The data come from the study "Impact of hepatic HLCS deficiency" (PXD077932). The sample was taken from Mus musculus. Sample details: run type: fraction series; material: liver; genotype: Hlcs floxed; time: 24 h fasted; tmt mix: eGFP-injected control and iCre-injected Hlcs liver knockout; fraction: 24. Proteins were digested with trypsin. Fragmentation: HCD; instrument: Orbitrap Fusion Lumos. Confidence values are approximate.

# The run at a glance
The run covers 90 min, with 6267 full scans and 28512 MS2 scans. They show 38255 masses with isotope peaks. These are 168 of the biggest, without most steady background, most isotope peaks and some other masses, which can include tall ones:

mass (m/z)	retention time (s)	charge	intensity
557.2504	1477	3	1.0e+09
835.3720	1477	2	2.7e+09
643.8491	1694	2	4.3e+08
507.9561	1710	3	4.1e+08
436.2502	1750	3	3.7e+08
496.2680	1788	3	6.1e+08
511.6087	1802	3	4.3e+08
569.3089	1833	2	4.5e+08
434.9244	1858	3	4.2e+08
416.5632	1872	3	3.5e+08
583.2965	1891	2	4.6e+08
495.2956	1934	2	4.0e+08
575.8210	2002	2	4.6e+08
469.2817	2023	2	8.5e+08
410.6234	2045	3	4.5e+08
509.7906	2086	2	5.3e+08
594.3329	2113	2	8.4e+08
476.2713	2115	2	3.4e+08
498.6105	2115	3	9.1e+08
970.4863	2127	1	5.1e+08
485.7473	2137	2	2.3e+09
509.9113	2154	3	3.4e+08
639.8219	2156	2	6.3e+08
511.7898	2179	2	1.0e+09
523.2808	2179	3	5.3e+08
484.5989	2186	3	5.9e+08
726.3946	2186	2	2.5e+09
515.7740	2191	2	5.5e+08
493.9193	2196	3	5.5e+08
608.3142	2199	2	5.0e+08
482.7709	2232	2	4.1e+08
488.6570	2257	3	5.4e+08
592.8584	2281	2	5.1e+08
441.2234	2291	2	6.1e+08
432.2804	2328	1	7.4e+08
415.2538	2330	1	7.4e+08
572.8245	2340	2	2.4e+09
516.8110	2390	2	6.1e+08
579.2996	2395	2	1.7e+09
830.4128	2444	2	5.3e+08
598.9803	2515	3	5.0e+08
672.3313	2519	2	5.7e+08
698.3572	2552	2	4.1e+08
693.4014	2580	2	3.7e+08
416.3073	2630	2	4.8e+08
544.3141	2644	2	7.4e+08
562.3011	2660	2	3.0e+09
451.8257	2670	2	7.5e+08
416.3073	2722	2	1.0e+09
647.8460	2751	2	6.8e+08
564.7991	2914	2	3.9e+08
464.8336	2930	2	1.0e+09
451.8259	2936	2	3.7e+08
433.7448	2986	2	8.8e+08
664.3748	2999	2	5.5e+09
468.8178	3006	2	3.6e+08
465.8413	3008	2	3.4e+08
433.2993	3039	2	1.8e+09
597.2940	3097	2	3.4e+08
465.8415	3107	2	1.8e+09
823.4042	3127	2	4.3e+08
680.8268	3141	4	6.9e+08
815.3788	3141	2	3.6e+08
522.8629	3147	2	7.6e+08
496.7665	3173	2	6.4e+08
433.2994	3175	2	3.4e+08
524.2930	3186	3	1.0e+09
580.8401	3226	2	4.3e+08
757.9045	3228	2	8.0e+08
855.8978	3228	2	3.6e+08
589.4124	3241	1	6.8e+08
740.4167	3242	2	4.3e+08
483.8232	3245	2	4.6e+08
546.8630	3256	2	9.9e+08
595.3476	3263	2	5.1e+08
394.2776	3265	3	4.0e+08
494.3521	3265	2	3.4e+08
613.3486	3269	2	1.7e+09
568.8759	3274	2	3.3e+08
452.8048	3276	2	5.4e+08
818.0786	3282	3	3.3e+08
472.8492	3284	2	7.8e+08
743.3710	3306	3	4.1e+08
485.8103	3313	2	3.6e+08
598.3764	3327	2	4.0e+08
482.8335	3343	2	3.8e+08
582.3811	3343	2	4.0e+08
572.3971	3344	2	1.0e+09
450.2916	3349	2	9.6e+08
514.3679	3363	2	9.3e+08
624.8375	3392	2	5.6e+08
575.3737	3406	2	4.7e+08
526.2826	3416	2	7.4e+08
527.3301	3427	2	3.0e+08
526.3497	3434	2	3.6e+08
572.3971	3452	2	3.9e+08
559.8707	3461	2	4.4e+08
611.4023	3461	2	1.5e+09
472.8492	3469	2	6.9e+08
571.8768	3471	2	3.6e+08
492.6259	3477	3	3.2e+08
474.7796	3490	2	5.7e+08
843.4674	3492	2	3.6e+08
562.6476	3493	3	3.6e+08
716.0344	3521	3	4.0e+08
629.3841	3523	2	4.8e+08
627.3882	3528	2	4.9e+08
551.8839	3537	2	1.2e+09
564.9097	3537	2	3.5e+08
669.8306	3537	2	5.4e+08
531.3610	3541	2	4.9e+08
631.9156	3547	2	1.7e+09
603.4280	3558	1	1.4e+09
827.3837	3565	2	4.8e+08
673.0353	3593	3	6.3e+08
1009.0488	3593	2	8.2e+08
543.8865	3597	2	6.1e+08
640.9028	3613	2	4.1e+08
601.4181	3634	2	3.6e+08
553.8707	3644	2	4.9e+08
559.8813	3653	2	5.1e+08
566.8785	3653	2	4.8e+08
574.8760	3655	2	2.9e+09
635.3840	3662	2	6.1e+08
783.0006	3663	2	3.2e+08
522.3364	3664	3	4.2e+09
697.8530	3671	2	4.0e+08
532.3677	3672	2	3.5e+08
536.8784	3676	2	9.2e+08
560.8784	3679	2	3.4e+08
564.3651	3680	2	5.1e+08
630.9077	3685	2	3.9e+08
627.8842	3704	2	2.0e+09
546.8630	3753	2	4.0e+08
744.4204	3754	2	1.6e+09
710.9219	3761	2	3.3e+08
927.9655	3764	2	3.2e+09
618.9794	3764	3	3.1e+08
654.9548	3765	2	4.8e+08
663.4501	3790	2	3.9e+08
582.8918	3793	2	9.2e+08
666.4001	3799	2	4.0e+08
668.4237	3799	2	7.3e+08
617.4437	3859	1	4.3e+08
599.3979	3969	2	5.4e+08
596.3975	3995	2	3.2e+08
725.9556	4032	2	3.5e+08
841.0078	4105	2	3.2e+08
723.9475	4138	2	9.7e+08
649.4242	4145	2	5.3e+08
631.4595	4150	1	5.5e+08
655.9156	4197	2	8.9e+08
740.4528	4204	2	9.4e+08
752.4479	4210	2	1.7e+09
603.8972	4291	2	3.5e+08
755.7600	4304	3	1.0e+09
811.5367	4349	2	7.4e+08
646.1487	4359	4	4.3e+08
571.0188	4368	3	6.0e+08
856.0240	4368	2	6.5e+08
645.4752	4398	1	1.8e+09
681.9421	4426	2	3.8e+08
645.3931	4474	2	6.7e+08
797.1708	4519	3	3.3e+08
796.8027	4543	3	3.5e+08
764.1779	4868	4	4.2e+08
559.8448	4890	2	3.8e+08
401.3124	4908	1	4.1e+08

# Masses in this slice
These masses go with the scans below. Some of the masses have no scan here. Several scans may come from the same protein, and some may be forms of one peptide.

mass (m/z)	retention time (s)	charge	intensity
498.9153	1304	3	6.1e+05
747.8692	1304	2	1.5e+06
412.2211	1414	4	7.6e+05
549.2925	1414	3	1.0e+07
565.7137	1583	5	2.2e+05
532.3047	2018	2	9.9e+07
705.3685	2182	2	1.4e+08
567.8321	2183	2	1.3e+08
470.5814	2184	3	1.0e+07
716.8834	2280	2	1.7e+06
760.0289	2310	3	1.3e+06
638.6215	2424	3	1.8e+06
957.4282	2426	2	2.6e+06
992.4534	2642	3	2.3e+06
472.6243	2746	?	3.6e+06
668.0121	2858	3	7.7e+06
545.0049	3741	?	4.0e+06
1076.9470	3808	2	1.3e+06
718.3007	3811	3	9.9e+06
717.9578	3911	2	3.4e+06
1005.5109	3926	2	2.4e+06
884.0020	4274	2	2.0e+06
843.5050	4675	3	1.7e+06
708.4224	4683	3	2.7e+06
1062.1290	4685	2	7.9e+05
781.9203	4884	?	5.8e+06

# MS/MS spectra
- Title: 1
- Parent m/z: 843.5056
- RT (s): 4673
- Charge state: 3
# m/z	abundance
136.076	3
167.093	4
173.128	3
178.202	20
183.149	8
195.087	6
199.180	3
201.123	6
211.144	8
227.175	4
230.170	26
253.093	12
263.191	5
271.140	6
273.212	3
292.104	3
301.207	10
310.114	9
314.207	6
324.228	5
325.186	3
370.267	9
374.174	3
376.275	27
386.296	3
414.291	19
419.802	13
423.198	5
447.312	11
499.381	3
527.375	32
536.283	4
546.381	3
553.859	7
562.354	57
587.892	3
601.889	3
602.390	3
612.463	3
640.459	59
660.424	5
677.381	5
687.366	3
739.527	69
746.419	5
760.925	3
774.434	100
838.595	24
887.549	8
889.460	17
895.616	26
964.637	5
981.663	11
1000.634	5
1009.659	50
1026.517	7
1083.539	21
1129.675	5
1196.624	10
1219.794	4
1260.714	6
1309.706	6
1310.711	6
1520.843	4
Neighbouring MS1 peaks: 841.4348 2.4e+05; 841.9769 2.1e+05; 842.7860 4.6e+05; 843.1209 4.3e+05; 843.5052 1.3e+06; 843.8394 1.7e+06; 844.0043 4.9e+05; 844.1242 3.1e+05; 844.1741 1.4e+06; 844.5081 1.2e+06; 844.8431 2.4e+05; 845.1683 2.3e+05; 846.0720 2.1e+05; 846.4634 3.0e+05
Top hit: (tmt)-ALLIVVGNPLLLGHDPDWK(tmt) (confidence 99%)
Matched peaks:
int GH-CO 167.093
int PL-CO 183.149
int GH 195.087
int LL-CO 199.180
int PL 211.144
int LL 227.175
tag ion 230.170
int HD 253.093
int VGN 271.140
a1+ 273.212
b1+ 301.207
int GHD 310.114
int PLL 324.228
int NPL 325.186
y1+ 376.275
a2+ 386.296
b2+ 414.291
int LGHD 423.198
a3+ 499.381
b3+ 527.375
y2+ 562.354
a4+ 612.463
b4+ 640.459
y3+ 677.381
b5+ 739.527
y4+ 774.434
b6+ 838.595
y5+ 889.460
b7+ 895.616
a8+ 981.663
b8+ 1009.659
y6+ 1026.517
y7+ 1083.539
y8+ 1196.624
b10+ 1219.794
y9+ 1309.706
y9+ M+1 1310.711

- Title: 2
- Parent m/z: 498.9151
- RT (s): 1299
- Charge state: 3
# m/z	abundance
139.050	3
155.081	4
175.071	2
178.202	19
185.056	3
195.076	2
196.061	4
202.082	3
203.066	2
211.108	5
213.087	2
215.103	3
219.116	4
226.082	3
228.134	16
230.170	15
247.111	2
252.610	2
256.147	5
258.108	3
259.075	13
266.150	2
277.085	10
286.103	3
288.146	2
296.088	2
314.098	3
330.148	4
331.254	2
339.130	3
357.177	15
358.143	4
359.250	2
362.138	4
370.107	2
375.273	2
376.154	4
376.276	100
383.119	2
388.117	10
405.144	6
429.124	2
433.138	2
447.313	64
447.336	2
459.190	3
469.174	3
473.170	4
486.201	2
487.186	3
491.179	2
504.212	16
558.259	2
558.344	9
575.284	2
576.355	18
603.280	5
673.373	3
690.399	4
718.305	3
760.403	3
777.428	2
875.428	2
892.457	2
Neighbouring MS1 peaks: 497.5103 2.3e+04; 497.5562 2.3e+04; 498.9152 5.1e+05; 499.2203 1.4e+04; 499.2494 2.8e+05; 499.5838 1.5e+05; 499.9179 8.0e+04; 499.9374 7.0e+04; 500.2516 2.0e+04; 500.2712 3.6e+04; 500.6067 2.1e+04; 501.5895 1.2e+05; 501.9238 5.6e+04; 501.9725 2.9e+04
Top hit: VQEM(ox)VDSNEAK(tmt) (confidence 99%)
Matched peaks:
int DS-CO 175.071
int DS-H2O 185.056
int SN 202.082
int DS 203.066
b2-NH3+ 211.108
int VD 215.103
int M(ox)V-CO 219.116
b2+ 228.134
tag ion 230.170
int M(ox)V 247.111
int QE 258.108
int EM(ox)-H2O 259.075
int EM(ox) 277.085
b3+ 357.177
int EM(ox)V-H2O 358.143
y1-NH3+ 359.250
int M(ox)VD 362.138
int EM(ox)V 376.154
y1+ 376.276
int QEM(ox) 405.144
y2+ 447.313
b4-H2O+ 486.201
b4-NH3+ 487.186
int EM(ox)VD 491.179
b4+ 504.212
y3-H2O+ 558.344
a5+ 575.284
y3+ 576.355
b5+ 603.280
y4-NH3+ 673.373
y4+ 690.399
b6+ 718.305
y5-NH3+ 760.403
y5+ 777.428
y6-NH3+ 875.428
y6+ 892.457

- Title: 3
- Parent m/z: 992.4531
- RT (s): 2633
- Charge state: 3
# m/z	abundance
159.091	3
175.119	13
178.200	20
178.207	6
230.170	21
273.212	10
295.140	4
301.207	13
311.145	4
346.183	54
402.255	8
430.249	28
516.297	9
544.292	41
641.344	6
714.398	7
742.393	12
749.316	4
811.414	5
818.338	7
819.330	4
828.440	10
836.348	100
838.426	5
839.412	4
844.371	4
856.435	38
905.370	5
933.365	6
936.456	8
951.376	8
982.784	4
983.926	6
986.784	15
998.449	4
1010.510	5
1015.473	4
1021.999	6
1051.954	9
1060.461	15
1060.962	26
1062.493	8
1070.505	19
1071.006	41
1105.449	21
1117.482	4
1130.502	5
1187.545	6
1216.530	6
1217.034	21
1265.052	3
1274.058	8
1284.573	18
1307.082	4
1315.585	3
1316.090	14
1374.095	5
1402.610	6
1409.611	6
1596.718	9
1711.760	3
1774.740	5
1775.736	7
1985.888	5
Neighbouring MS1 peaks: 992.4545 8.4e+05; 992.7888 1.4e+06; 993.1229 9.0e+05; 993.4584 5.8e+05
Top hit: (tmt)-AENPTNPGPGGSGYWRPGN(deam)SGSGSDGNR (confidence 90%)
Matched peaks:
imm(W) 159.091
y1+ 175.119
tag ion 230.170
a1+ 273.212
b1+ 301.207
y3+ 346.183
a2+ 402.255
b2+ 430.249
a3+ 516.297
b3+ 544.292
b4+ 641.344
a5+ 714.398
b5+ 742.393
y8+ 749.316
y9-H2O+ 818.338
a6+ 828.440
y9+ 836.348
b6-H2O+ 838.426
b6-NH3+ 839.412
b6+ 856.435
y10-H2O+ 933.365
b7-NH3+ 936.456
y10+ 951.376
parent-NH3+++ 986.784
b8+ 1010.510
y22-NH3++ 1051.954
y22++ 1060.461
y22++ M+1 1060.962
b19++ 1070.505
b19++ M+1 1071.006
y12+ 1105.449
y23++ 1117.482
y25++ 1216.530
y26-NH3++ 1265.052
b25-NH3++ 1307.082
b25++ 1315.585

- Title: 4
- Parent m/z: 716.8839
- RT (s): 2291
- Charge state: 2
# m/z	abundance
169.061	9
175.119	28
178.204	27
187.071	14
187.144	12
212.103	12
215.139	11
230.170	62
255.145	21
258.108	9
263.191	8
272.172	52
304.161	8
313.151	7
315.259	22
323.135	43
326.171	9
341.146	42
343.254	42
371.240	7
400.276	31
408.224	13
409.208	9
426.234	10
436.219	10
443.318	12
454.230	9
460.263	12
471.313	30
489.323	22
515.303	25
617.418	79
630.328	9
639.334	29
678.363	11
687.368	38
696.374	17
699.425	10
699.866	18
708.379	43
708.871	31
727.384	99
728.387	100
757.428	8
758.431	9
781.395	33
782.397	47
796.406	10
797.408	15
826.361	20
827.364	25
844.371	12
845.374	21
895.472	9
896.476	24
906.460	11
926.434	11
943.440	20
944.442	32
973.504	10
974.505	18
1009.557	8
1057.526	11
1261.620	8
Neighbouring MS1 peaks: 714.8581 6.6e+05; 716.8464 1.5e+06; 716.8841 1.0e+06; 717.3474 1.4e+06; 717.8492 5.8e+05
Top hit: (tmt)-GLDLETDRER (confidence 90%)
Matched peaks:
y1+ 175.119
tag ion 230.170
y2+ 304.161
b2+ 400.276
y3+ 460.263
b3+ 515.303
b5+ 757.428
b7+ 973.504

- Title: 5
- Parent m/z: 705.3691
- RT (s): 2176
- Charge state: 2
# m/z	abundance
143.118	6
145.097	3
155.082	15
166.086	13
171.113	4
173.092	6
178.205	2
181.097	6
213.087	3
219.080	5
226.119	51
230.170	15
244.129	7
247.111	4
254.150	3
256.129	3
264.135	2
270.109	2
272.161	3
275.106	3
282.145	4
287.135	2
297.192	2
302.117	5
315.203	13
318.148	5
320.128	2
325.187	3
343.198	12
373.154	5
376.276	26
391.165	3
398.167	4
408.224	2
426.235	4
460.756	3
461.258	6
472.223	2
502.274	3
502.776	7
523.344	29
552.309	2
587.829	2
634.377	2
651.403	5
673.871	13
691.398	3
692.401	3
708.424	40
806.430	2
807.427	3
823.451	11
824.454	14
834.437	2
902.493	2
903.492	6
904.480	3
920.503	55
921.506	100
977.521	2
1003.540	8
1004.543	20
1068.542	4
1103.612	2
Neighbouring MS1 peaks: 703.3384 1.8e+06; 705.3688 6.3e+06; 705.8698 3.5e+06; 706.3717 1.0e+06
Top hit: ATAVM(ox)PDGQFK(tmt) (confidence 99%)
Matched peaks:
int AV-CO 143.118
a2+ 145.097
b2-H2O+ 155.082
int AV 171.113
b2+ 173.092
int PD 213.087
b3-H2O+ 226.119
tag ion 230.170
b3+ 244.129
int VM(ox) 247.111
int TAV-H2O 254.150
int PDG 270.109
int TAV 272.161
a4+ 315.203
int AVM(ox) 318.148
b4-H2O+ 325.187
b4+ 343.198
y1+ 376.276
int PDGQ 398.167
b5-CH4SO+ 426.235
y6++ 460.756
b5-H2O+ 472.223
y2+ 523.344
y3-NH3+ 634.377
y3+ 651.403
y4-NH3+ 691.398
y4+ 708.424
y5-NH3+ 806.430
y5+ 823.451
y6-H2O+ 902.493
y6+ 920.503
y7-CH4SO+ 1003.540

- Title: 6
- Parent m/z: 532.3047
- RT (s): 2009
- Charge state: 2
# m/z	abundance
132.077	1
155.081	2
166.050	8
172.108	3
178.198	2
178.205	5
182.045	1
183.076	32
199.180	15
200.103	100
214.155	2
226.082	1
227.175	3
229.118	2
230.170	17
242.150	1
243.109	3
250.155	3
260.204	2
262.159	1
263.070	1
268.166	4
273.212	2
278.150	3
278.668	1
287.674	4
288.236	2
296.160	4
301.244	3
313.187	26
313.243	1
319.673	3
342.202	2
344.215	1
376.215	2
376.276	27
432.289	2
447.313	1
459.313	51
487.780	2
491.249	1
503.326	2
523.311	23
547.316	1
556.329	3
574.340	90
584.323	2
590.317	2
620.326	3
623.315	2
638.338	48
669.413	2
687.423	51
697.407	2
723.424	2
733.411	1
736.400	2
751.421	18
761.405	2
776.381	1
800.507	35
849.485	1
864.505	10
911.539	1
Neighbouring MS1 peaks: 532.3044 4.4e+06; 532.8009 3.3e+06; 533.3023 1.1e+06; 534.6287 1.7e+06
Top hit: AQLIDM(ox)K(tmt) (confidence 99%)
Matched peaks:
a2+ 172.108
b2-NH3+ 183.076
int LI-CO 199.180
b2+ 200.103
int QL-CO 214.155
int LI 227.175
int ID 229.118
tag ion 230.170
int QL 242.150
int DM(ox) 263.070
b3-NH3+ 296.160
b3+ 313.187
int LID 342.202
y4-CH4SO++ 344.215
y4++ 376.215
y1+ 376.276
y2-CH4SO+ 459.313
y6-H2O++ 487.780
y2+ 523.311
y3-CH4SO+ 574.340
y3-H2O+ 620.326
y3+ 638.338
y4-CH4SO+ 687.423
y4-H2O+ 733.411
y4+ 751.421
y5-CH4SO+ 800.507
y5+ 864.505

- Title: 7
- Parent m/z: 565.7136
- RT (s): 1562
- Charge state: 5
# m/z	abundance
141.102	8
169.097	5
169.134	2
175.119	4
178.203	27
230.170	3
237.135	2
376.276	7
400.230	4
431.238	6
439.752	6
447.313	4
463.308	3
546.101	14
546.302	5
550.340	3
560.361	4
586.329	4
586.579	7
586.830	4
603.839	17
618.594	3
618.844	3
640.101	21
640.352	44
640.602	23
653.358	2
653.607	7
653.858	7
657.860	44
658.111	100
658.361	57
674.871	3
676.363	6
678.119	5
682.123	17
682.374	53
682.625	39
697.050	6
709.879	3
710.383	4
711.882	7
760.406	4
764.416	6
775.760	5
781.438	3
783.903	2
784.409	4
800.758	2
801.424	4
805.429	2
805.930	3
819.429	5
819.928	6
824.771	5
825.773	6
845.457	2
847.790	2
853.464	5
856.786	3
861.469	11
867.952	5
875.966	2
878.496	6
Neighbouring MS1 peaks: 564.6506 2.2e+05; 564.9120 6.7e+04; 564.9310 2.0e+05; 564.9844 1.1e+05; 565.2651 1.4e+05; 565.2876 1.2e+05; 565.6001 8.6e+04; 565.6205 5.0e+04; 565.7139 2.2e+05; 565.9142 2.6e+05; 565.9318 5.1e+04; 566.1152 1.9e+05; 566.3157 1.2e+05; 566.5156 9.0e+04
Top hit: VPASQPRPESK(tmt)PDSQIPPQRPQR (confidence 90%)
Matched peaks:
a2+ 169.134
y1+ 175.119
tag ion 230.170
y3+ 400.230
y7-NH3++ 431.238
y7++ 439.752
y10++ 603.839
y16+++ 697.050
y12++ 709.879
y12++ M+1 710.383
y6-NH3+ 764.416
y6+ 781.438
b13-NH3++ 801.424
b14++ 853.464
y7-NH3+ 861.469
y7+ 878.496

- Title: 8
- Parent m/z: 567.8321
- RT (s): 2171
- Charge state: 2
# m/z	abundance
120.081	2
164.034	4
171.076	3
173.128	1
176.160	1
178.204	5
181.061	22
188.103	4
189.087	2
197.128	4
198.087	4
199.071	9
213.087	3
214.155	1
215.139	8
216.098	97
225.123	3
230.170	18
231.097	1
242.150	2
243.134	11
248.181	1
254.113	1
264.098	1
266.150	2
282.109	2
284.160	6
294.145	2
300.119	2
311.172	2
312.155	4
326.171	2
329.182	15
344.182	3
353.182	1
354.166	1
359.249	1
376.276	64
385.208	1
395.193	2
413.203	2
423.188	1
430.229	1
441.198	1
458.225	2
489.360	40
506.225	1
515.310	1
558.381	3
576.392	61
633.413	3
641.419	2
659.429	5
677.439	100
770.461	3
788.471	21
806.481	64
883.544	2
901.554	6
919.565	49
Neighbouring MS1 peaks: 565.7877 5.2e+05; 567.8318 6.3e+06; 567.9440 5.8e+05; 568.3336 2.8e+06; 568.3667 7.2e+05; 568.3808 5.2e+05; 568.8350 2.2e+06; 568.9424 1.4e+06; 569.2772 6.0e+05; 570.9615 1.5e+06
Top hit: SQLETSLK(tmt) (confidence 99%)
Matched peaks:
int TS-H2O 171.076
a2+ 188.103
int TS 189.087
b2-H2O+ 198.087
b2-NH3+ 199.071
int ET-H2O 213.087
int QL-CO 214.155
int LE-CO 215.139
b2+ 216.098
int LE-H2O 225.123
tag ion 230.170
int ET 231.097
int QL 242.150
int LE 243.134
b3-H2O+ 311.172
b3-NH3+ 312.155
int LET-H2O 326.171
b3+ 329.182
int LET 344.182
y1-NH3+ 359.249
y1+ 376.276
a4+ 430.229
b4-NH3+ 441.198
b4+ 458.225
y2+ 489.360
y7-H2O++ 515.310
y3-H2O+ 558.381
y3+ 576.392
y4-H2O+ 659.429
y4+ 677.439
y5-H2O+ 788.471
y5+ 806.481
y6-H2O+ 901.554
y6+ 919.565

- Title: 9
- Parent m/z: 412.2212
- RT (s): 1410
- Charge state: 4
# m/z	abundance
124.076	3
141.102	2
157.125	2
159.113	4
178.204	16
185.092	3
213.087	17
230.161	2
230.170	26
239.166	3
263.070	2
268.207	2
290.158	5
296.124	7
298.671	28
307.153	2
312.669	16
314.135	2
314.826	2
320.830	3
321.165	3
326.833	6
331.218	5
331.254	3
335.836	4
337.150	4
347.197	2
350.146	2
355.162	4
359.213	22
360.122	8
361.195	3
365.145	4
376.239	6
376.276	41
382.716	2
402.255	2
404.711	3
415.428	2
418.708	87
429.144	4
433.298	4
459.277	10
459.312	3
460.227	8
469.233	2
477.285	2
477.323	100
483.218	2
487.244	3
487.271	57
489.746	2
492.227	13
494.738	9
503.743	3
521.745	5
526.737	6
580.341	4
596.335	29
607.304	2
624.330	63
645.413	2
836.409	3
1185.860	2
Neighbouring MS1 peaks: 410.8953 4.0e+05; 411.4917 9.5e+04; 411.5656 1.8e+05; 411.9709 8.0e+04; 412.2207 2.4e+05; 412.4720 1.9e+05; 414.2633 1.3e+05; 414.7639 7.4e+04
Top hit: (tmt)-EQHPDM(ox)SVTK(tmt) (confidence 99%)
Matched peaks:
int PD-CO 185.092
int PD 213.087
y2-H2O++ 230.161
tag ion 230.170
y2++ 239.166
int DM(ox) 263.070
b3++ 312.669
a1+ 331.218
int HPD 350.146
b1+ 359.213
int PDM(ox) 360.122
b4++ 361.195
y1+ 376.276
b5++ 418.708
a2+ 459.277
y2-H2O+ 459.312
y2+ 477.323
b6-H2O++ 483.218
b2+ 487.271
b6++ 492.227
b7-H2O++ 526.737
a3+ 596.335
b3-NH3+ 607.304
b3+ 624.330
y4-H2O+ 645.413
b5+ 836.409

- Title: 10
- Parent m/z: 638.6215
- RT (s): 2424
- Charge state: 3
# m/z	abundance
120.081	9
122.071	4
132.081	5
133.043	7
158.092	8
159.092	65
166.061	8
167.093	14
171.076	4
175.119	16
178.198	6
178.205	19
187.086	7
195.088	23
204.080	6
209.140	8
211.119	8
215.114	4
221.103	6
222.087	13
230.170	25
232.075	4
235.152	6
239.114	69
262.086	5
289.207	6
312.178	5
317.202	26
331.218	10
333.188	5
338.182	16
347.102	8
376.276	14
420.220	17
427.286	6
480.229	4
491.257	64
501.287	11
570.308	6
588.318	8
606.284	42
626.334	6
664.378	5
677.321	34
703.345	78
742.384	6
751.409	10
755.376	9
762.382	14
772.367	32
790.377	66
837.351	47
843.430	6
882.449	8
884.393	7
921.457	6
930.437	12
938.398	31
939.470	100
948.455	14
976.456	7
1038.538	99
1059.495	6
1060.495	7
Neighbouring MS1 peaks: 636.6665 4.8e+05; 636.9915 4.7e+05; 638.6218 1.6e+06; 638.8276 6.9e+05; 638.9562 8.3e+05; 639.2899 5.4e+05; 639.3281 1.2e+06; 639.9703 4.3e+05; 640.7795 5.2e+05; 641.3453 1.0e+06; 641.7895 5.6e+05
Top hit: (tmt)-SPSSDSWTC(cam)ADASTGR (confidence 99%)
Matched peaks:
imm(C(cam)) 133.043
y1-NH3+ 158.092
imm(W) 159.092
y1+ 175.119
int C(cam)A-CO 204.080
y2-NH3+ 215.114
tag ion 230.170
int C(cam)A 232.075
int TC(cam) 262.086
a1+ 289.207
b1+ 317.202
y3+ 333.188
int C(cam)AD 347.102
y4+ 420.220
y5+ 491.257
b3+ 501.287
b4-H2O+ 570.308
b4+ 588.318
y6+ 606.284
y7+ 677.321
b5+ 703.345
a6+ 762.382
b6-H2O+ 772.367
b6+ 790.377
y8+ 837.351
y9+ 938.398
a7+ 948.455
b7+ 976.456
b8-H2O+ 1059.495
b8-H2O+ M+1 1060.495

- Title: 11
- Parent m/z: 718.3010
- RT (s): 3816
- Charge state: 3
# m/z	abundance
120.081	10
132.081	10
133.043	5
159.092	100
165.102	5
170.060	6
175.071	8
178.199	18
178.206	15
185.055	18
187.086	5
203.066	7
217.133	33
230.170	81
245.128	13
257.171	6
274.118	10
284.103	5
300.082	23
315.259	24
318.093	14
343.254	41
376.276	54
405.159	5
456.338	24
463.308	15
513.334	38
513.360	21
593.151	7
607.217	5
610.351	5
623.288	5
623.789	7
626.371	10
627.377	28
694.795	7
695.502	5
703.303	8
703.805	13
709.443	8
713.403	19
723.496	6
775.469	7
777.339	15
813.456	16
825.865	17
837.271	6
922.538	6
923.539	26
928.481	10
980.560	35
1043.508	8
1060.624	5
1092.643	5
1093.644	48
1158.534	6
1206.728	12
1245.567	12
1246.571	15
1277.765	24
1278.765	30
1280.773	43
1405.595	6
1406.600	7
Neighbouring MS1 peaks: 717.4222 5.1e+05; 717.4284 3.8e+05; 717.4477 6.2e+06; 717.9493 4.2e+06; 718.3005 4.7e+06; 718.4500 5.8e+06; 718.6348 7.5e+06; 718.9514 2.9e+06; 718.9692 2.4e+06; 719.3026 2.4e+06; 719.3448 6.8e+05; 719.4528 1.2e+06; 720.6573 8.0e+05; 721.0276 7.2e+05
Top hit: DSDWPFC(cam)SDDDWNHK(tmt) (confidence 99%)
Matched peaks:
imm(F) 120.081
imm(C(cam)) 133.043
imm(W) 159.092
a2+ 175.071
b2-H2O+ 185.055
b2+ 203.066
tag ion 230.170
y2++ 257.171
b3-H2O+ 300.082
b3+ 318.093
y1+ 376.276
int PFC(cam) 405.159
y2+ 513.334
int PFC(cam)SD 607.217
y3-NH3+ 610.351
y8++ 623.288
y8++ M+1 623.789
y3+ 627.377
y9-NH3++ 694.795
y9++ 703.303
y9++ M+1 703.805
y4+ 813.456
y5+ 928.481
y6+ 1043.508
y7+ 1158.534
y8+ 1245.567
y8+ M+1 1246.571
y9+ 1405.595
y9+ M+1 1406.600

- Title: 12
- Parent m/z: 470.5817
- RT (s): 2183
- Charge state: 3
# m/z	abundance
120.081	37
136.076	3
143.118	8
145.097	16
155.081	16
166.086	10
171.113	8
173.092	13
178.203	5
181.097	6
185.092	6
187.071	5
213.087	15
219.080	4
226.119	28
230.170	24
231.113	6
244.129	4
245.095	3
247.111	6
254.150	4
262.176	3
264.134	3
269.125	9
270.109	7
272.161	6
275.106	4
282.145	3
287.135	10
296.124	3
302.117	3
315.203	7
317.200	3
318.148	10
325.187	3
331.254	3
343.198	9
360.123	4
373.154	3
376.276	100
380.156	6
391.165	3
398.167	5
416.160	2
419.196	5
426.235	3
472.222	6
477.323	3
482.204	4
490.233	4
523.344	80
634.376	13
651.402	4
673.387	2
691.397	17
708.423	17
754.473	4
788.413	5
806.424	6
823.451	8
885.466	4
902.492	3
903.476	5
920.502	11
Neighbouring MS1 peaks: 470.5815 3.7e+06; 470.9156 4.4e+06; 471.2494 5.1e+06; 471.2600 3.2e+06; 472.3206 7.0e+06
The same neutral mass as scan 5, at another charge and at about the same time. The peaks in common include that scan's b3+, b4+, y1+, y2+, y3+, y4+, y5+ and y6+.
Top hit: ATAVM(ox)PDGQFK(tmt) (confidence 99%)
Matched peaks:
imm(F) 120.081
int AV-CO 143.118
a2+ 145.097
b2-H2O+ 155.081
int AV 171.113
b2+ 173.092
int PD-CO 185.092
int PD 213.087
b3-H2O+ 226.119
tag ion 230.170
b3+ 244.129
int M(ox)P 245.095
int VM(ox) 247.111
int TAV-H2O 254.150
y2++ 262.176
int PDG 270.109
int TAV 272.161
a4+ 315.203
int AVM(ox) 318.148
b4-H2O+ 325.187
b4+ 343.198
int M(ox)PD 360.123
y1+ 376.276
int PDGQ 398.167
int TAVM(ox) 419.196
b5-CH4SO+ 426.235
b5-H2O+ 472.222
b5+ 490.233
y2+ 523.344
y3-NH3+ 634.376
y3+ 651.402
y4-NH3+ 691.397
y4+ 708.423
y5-NH3+ 806.424
y5+ 823.451
y6-H2O+ 902.492
y6-NH3+ 903.476
y6+ 920.502

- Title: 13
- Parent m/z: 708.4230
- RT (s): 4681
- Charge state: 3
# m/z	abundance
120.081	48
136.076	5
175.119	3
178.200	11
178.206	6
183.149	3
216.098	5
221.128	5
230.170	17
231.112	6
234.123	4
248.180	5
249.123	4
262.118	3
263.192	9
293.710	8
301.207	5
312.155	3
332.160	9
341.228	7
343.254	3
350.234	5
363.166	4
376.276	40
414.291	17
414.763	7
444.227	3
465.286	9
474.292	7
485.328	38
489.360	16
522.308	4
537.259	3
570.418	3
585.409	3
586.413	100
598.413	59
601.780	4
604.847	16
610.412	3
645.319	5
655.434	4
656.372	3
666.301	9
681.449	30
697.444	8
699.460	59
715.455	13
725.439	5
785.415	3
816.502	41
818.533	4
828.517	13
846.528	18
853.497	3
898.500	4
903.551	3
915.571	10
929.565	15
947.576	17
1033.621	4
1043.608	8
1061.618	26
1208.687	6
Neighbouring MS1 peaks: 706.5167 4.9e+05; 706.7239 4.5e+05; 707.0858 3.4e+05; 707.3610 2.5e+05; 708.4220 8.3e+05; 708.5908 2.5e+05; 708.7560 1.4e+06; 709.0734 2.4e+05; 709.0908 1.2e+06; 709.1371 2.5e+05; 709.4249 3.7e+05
Top hit: (tmt)-ALAITFTNFVTEPLK(tmt) (confidence 99%)
Matched peaks:
imm(F) 120.081
int TN 216.098
int TF-CO 221.128
tag ion 230.170
int TF-H2O 231.112
int NF-CO 234.123
int TF 249.123
int NF 262.118
y3++ 293.710
b1+ 301.207
int FTN 363.166
y1+ 376.276
b2+ 414.291
b3+ 485.328
y2+ 489.360
a4+ 570.418
y3+ 586.413
b4+ 598.413
b5-H2O+ 681.449
y4-H2O+ 697.444
b5+ 699.460
y4+ 715.455
y5+ 816.502
a6+ 818.533
b6-H2O+ 828.517
b6+ 846.528
y6+ 915.571
b7-H2O+ 929.565
b7+ 947.576
a8+ 1033.621
b8-H2O+ 1043.608
b8+ 1061.618
b9+ 1208.687

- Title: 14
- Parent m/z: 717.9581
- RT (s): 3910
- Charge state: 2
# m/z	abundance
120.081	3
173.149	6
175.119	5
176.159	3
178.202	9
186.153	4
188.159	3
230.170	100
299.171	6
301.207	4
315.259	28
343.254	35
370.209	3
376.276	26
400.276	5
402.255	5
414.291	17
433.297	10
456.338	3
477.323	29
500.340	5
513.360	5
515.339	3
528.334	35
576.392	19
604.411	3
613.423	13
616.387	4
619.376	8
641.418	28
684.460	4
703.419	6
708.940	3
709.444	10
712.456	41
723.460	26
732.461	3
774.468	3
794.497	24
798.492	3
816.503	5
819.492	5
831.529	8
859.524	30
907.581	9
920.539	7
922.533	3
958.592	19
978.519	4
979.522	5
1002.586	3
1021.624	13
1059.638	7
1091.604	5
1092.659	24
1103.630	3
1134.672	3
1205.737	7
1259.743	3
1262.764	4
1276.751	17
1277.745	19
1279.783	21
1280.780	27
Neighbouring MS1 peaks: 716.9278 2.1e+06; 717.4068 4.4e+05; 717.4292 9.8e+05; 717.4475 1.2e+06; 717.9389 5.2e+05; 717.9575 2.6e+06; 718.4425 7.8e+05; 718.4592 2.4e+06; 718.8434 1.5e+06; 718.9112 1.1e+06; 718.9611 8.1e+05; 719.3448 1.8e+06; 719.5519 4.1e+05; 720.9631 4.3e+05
Top hit: (tmt)-IANLAFVTK(tmt) (confidence 99%)
Matched peaks:
imm(F) 120.081
tag ion 230.170
int ANL 299.171
a1+ 315.259
b1+ 343.254
int ANLA 370.209
y1+ 376.276
b2+ 414.291
y2+ 477.323
a3+ 500.340
b3+ 528.334
y3+ 576.392
a4+ 613.423
b4+ 641.418
a5+ 684.460
parent-NH3++ 709.444
b5+ 712.456
y4+ 723.460
y5+ 794.497
a6+ 831.529
b6+ 859.524
y6+ 907.581
b7+ 958.592
y7+ 1021.624
b8+ 1059.638
y8+ 1092.659

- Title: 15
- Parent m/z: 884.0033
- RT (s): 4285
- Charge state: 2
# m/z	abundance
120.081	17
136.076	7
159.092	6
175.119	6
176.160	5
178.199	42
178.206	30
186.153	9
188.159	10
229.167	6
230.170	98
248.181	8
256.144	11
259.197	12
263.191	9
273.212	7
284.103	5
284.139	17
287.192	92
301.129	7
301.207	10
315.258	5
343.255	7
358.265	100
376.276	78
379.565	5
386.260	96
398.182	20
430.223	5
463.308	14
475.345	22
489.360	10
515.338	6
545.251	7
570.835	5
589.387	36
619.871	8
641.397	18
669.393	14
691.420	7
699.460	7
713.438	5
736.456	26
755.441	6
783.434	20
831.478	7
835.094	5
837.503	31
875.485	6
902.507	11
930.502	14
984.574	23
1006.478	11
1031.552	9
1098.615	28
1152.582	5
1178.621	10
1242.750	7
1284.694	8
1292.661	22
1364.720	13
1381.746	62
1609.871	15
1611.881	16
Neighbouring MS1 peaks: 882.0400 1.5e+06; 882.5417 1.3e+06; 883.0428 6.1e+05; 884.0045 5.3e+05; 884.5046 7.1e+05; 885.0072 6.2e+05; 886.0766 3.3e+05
Top hit: (tmt)-GVPWNFTFNVK(tmt) (confidence 99%)
Matched peaks:
imm(F) 120.081
imm(W) 159.092
tag ion 230.170
int PW-CO 256.144
a1+ 259.197
int PW 284.139
b1+ 287.192
int WN 301.129
a2+ 358.265
y1+ 376.276
b2+ 386.260
int PWN 398.182
y2+ 475.345
int PWNF 545.251
y3+ 589.387
a4+ 641.397
b4+ 669.393
y4+ 736.456
a5+ 755.441
b5+ 783.434
y5+ 837.503
parent-NH3++ 875.485
a6+ 902.507
b6+ 930.502
y6+ 984.574
b7+ 1031.552
y7+ 1098.615
b8+ 1178.621
y8+ 1284.694
b9+ 1292.661
y9-NH3+ 1364.720
y9+ 1381.746

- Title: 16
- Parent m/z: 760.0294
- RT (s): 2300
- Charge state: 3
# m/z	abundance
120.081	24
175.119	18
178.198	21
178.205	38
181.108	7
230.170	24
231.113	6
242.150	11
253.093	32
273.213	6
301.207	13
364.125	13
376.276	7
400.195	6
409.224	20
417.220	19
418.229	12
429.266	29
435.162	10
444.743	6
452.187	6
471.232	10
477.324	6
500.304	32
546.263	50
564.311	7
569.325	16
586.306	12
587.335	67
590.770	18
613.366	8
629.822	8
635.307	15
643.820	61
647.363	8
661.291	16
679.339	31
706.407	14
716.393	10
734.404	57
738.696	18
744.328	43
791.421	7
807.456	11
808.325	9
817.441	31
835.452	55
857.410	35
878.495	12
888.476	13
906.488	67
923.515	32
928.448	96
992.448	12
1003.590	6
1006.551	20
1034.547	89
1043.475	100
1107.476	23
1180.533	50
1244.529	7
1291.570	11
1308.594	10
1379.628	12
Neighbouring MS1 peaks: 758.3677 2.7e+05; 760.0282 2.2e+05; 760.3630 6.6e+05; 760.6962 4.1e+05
Top hit: (tmt)-AQASFTAQHDALM(ox)DENQR (confidence 99%)
Matched peaks:
imm(F) 120.081
y1+ 175.119
tag ion 230.170
int HD 253.093
a1+ 273.213
b1+ 301.207
y3-NH3+ 400.195
y3+ 417.220
b2+ 429.266
int AQHD 452.187
b3+ 500.304
y4+ 546.263
b4-H2O+ 569.325
b9++ 586.306
b4+ 587.335
b10-NH3++ 635.307
b10++ 643.820
y5+ 661.291
b11++ 679.339
a5+ 706.407
b5-H2O+ 716.393
b5+ 734.404
parent-CH4SO+++ 738.696
y6-CH4SO+ 744.328
a6+ 807.456
y6+ 808.325
b6-H2O+ 817.441
b6+ 835.452
y7-CH4SO+ 857.410
a7+ 878.495
b7-H2O+ 888.476
b7+ 906.488
y8-CH4SO+ 928.448
y8+ 992.448
a8+ 1006.551
b8+ 1034.547
b17-H2O++ 1043.475
y9+ 1107.476
y10-CH4SO+ 1180.533
y10+ 1244.529
y11-CH4SO+ 1308.594
y12-CH4SO+ 1379.628

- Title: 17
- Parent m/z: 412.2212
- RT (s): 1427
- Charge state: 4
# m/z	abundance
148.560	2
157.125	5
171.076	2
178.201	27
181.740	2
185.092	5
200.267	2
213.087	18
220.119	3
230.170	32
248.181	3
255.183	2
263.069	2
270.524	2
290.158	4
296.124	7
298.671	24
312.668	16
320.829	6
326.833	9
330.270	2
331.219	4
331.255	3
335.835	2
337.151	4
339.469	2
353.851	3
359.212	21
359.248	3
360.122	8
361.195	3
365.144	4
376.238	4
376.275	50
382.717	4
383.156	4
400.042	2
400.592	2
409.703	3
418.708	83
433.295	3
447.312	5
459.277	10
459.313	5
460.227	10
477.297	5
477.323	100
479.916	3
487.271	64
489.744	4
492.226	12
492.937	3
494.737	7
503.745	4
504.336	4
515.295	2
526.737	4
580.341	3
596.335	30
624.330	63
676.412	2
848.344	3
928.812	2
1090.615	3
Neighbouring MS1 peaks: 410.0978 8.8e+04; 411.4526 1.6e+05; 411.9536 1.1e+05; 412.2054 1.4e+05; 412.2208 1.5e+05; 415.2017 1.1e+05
The same precursor as scan 9 and at about the same time. The peaks in common include that scan's b2+, b3+, b3++, b4++, b5++, b6++, y1+ and y2+.
Top hit: (tmt)-EQHPDM(ox)SVTK(tmt) (confidence 99%)
Matched peaks:
int PD-CO 185.092
int PD 213.087
tag ion 230.170
int DM(ox) 263.069
b3++ 312.668
a1+ 331.219
b1+ 359.212
y1-NH3+ 359.248
int PDM(ox) 360.122
b4++ 361.195
y1+ 376.275
b5-H2O++ 409.703
b5++ 418.708
a2+ 459.277
y2-H2O+ 459.313
y2+ 477.323
b2+ 487.271
b6++ 492.226
b7-H2O++ 526.737
a3+ 596.335
b3+ 624.330

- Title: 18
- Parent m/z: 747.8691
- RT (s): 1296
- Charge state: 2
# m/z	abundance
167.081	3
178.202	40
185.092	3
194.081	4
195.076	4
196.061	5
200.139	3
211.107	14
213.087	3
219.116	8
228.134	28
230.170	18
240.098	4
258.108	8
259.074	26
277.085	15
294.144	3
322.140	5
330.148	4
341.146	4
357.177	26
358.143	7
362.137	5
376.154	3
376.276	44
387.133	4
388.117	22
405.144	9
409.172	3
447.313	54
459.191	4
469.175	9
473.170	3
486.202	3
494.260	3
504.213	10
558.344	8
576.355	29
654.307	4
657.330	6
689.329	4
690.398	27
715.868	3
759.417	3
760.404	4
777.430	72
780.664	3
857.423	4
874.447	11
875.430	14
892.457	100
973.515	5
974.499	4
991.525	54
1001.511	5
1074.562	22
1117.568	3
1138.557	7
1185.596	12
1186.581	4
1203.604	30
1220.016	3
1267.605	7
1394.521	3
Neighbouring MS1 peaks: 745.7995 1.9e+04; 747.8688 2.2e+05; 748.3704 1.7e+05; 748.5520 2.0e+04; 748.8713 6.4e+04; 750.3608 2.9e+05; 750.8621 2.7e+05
The same neutral mass as scan 2, at another charge and at about the same time. Recurring here: that scan's b3+, b4+, y1+, y2+, y3+, y4+, y5+ and y6+.
Top hit: VQEM(ox)VDSNEAK(tmt) (confidence 99%)
Matched peaks:
a2+ 200.139
b2-NH3+ 211.107
b2+ 228.134
tag ion 230.170
int QE-H2O 240.098
int QE 258.108
int EM(ox)-H2O 259.074
int EM(ox) 277.085
b3+ 357.177
int EM(ox)V-H2O 358.143
int M(ox)VD 362.137
int EM(ox)V 376.154
y1+ 376.276
int QEM(ox)-H2O 387.133
int QEM(ox) 405.144
y2+ 447.313
b4-H2O+ 486.202
b4+ 504.213
y3-H2O+ 558.344
y3+ 576.355
b6-CH4SO+ 654.307
y10-H2O++ 689.329
y4+ 690.398
parent-CH4SO++ 715.868
y5-H2O+ 759.417
y5-NH3+ 760.404
y5+ 777.430
y6-H2O+ 874.447
y6-NH3+ 875.430
y6+ 892.457
y7-H2O+ 973.515
y7-NH3+ 974.499
y7+ 991.525
y8-CH4SO+ 1074.562
y8+ 1138.557
y9-CH4SO+ 1203.604
y9+ 1267.605

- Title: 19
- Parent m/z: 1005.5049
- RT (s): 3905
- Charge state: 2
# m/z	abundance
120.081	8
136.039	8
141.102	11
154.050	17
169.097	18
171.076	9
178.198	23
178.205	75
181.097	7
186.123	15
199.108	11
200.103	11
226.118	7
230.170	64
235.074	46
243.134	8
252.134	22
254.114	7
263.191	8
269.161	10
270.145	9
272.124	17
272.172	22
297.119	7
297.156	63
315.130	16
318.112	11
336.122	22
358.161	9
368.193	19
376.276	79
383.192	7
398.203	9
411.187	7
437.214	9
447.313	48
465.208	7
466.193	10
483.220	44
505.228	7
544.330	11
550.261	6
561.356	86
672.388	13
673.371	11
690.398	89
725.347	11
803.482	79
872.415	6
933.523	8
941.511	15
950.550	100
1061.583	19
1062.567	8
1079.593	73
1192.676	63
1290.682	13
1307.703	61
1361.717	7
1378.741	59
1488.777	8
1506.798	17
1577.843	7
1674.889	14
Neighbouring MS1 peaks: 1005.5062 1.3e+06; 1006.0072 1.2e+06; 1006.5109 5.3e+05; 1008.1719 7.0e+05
Top hit: SM(ox)TPAQADLEFLENAK(tmt) (confidence 99%)
Matched peaks:
imm(F) 120.081
int PA-CO 141.102
int PA 169.097
b2-CH4SO+ 171.076
int TP-H2O 181.097
int TP 199.108
int AQ 200.103
tag ion 230.170
b2+ 235.074
int LE 243.134
int TPA-H2O 252.134
int TPA 270.145
b3-CH4SO+ 272.124
int PAQ 297.156
int QAD 315.130
b3-H2O+ 318.112
b3+ 336.122
int DLE 358.161
int PAQA 368.193
y1+ 376.276
int TPAQ 398.203
y2+ 447.313
int PAQAD 483.220
int DLEF 505.228
y3-NH3+ 544.330
y3+ 561.356
y4-H2O+ 672.388
y4-NH3+ 673.371
y4+ 690.398
y5+ 803.482
y6-NH3+ 933.523
y6+ 950.550
y7-H2O+ 1061.583
y7-NH3+ 1062.567
y7+ 1079.593
y8+ 1192.676
y9-NH3+ 1290.682
y9+ 1307.703
y10-NH3+ 1361.717
y10+ 1378.741
y11-H2O+ 1488.777
y11+ 1506.798
y12+ 1577.843
y13+ 1674.889

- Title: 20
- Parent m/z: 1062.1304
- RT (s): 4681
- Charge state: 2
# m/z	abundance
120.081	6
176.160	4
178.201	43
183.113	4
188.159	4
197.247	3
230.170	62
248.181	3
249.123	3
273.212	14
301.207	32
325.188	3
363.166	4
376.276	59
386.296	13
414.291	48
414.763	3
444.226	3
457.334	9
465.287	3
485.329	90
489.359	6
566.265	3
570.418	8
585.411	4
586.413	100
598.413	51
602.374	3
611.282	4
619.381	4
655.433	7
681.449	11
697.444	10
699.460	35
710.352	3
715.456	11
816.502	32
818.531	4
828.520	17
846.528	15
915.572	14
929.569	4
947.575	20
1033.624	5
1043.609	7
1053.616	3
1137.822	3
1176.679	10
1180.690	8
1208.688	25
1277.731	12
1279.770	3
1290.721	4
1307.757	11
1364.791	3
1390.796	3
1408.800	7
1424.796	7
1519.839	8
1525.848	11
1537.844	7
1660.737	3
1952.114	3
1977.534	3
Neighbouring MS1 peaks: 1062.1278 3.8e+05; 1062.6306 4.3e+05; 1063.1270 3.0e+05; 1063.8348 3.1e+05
The same neutral mass as scan 13, at another charge and at about the same time. Recurring here: scan 13's b7+, b9+, y1+, y2+, y3+, y4+, y5+ and y6+.
Top hit: (tmt)-ALAITFTNFVTEPLK(tmt) (confidence 99%)
Matched peaks:
imm(F) 120.081
tag ion 230.170
int TF 249.123
a1+ 273.212
b1+ 301.207
int FTN 363.166
y1+ 376.276
a2+ 386.296
b2+ 414.291
a3+ 457.334
b3+ 485.329
y2+ 489.359
a4+ 570.418
y3+ 586.413
b4+ 598.413
b5-H2O+ 681.449
y4-H2O+ 697.444
b5+ 699.460
y4+ 715.456
y5+ 816.502
a6+ 818.531
b6-H2O+ 828.520
b6+ 846.528
y6+ 915.572
b7-H2O+ 929.569
b7+ 947.575
b8-H2O+ 1043.609
parent-NH3++ 1053.616
y8+ 1176.679
a9+ 1180.690
b9+ 1208.688
y9+ 1277.731
b10-NH3+ 1290.721
b10+ 1307.757
b11-H2O+ 1390.796
b11+ 1408.800
y10+ 1424.796
b12-H2O+ 1519.839
y11+ 1525.848
b12+ 1537.844

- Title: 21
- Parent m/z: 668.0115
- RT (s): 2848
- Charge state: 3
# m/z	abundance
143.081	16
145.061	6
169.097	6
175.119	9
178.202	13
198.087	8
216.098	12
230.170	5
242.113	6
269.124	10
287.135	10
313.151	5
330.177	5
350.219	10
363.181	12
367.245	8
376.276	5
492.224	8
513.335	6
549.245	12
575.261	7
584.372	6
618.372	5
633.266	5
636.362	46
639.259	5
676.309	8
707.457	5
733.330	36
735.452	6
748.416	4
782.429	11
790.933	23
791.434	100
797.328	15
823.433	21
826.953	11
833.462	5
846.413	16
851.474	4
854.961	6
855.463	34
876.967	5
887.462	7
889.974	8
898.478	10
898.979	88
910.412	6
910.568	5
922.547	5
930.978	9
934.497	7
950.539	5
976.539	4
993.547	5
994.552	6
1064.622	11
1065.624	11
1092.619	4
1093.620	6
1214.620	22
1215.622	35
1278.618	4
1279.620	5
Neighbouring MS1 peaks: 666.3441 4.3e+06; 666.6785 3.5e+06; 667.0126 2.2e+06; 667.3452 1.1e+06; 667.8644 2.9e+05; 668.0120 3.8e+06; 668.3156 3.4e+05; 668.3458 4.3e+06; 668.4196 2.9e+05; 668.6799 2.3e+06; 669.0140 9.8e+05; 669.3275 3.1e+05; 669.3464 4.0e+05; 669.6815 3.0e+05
Top hit: AASGAPLRPATVLGTM(ox)EMGR (confidence 90%)
Matched peaks:
b2+ 143.081
y1+ 175.119
b4-H2O+ 269.124
b4+ 287.135
y3+ 363.181
y4+ 492.224
y5-CH4SO+ 575.261
y5+ 639.259
y6-CH4SO+ 676.309
y7-CH4SO+ 733.330
y7+ 797.328
y8-CH4SO+ 846.413
y8+ 910.412
b11+ 993.547
b11+ M+1 994.552
a12+ 1064.622
a12+ M+1 1065.624
b12+ 1092.619
y12-CH4SO+ 1214.620
y12+ 1278.618
y12+ M+1 1279.620

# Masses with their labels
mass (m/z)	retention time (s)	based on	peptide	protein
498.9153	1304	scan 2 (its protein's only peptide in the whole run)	VQEM(ox)VDSNEAK(tmt)	Gapvd1 (rests on one peptide)
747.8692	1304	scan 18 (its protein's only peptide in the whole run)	VQEM(ox)VDSNEAK(tmt)	Gapvd1 (rests on one peptide)
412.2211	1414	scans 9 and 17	(tmt)-EQHPDM(ox)SVTK(tmt)	Epb41 (or a close relative)
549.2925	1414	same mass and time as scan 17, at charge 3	(tmt)-EQHPDM(ox)SVTK(tmt)	Epb41 (or a close relative)
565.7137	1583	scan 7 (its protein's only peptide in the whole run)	VPASQPRPESK(tmt)PDSQIPPQRPQR	G3bp1 (rests on one peptide)
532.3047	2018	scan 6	AQLIDM(ox)K(tmt)	Fga
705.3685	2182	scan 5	ATAVM(ox)PDGQFK(tmt)	Prdx1
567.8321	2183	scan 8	SQLETSLK(tmt)	Akr7a2
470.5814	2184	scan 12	ATAVM(ox)PDGQFK(tmt)	Prdx1
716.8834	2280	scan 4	(tmt)-GLDLETDRER	Mov10
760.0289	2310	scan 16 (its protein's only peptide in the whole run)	(tmt)-AQASFTAQHDALM(ox)DENQR	Abcc6 (rests on one peptide)
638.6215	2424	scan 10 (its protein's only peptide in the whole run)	(tmt)-SPSSDSWTC(cam)ADASTGR	Arfgap1 (rests on one peptide)
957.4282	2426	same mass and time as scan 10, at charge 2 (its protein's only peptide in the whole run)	(tmt)-SPSSDSWTC(cam)ADASTGR	Arfgap1 (rests on one peptide)
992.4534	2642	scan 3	(tmt)-AENPTNPGPGGSGYWRPGN(deam)SGSGSDGNR	Fga
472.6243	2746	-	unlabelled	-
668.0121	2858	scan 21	AASGAPLRPATVLGTM(ox)EMGR	Akr7a2
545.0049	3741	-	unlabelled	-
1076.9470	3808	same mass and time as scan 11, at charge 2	DSDWPFC(cam)SDDDWNHK(tmt)	Fga
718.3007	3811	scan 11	DSDWPFC(cam)SDDDWNHK(tmt)	Fga
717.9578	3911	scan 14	(tmt)-IANLAFVTK(tmt)	Mov10
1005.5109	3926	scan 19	SM(ox)TPAQADLEFLENAK(tmt)	Epb41
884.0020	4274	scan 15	(tmt)-GVPWNFTFNVK(tmt)	Epb41
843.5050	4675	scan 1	(tmt)-ALLIVVGNPLLLGHDPDWK(tmt)	Mov10
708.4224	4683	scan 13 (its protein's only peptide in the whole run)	(tmt)-ALAITFTNFVTEPLK(tmt)	Clcc1 (rests on one peptide)
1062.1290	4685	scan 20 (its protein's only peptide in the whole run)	(tmt)-ALAITFTNFVTEPLK(tmt)	Clcc1 (rests on one peptide)
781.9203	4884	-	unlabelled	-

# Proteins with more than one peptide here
- Scans 1, 4 and 14: 3 peptides of Putative helicase MOV-10 (Mov10, P23249). These scans cover residues 25-34, 63-71 and 915-933 of its 1004 residues.
- Scans 3, 6 and 11: 3 peptides of Fibrinogen alpha chain (Fga, E9PV24). These scans cover residues 50-64, 162-168 and 296-323 of its 789 residues.
- Scans 8 and 21: 2 peptides of Aflatoxin B1 aldehyde reductase member 2 (Akr7a2, Q8CG76). These scans cover residues 38-57 and 129-136 of its 367 residues.
- Scans 9, 15, 17 and 19: 3 peptides of Protein 4.1 (Epb41, P48193). These scans cover residues 278-288, 377-392 and 837-846 of its 858 residues. 1 of the peptides could also come from a close relative.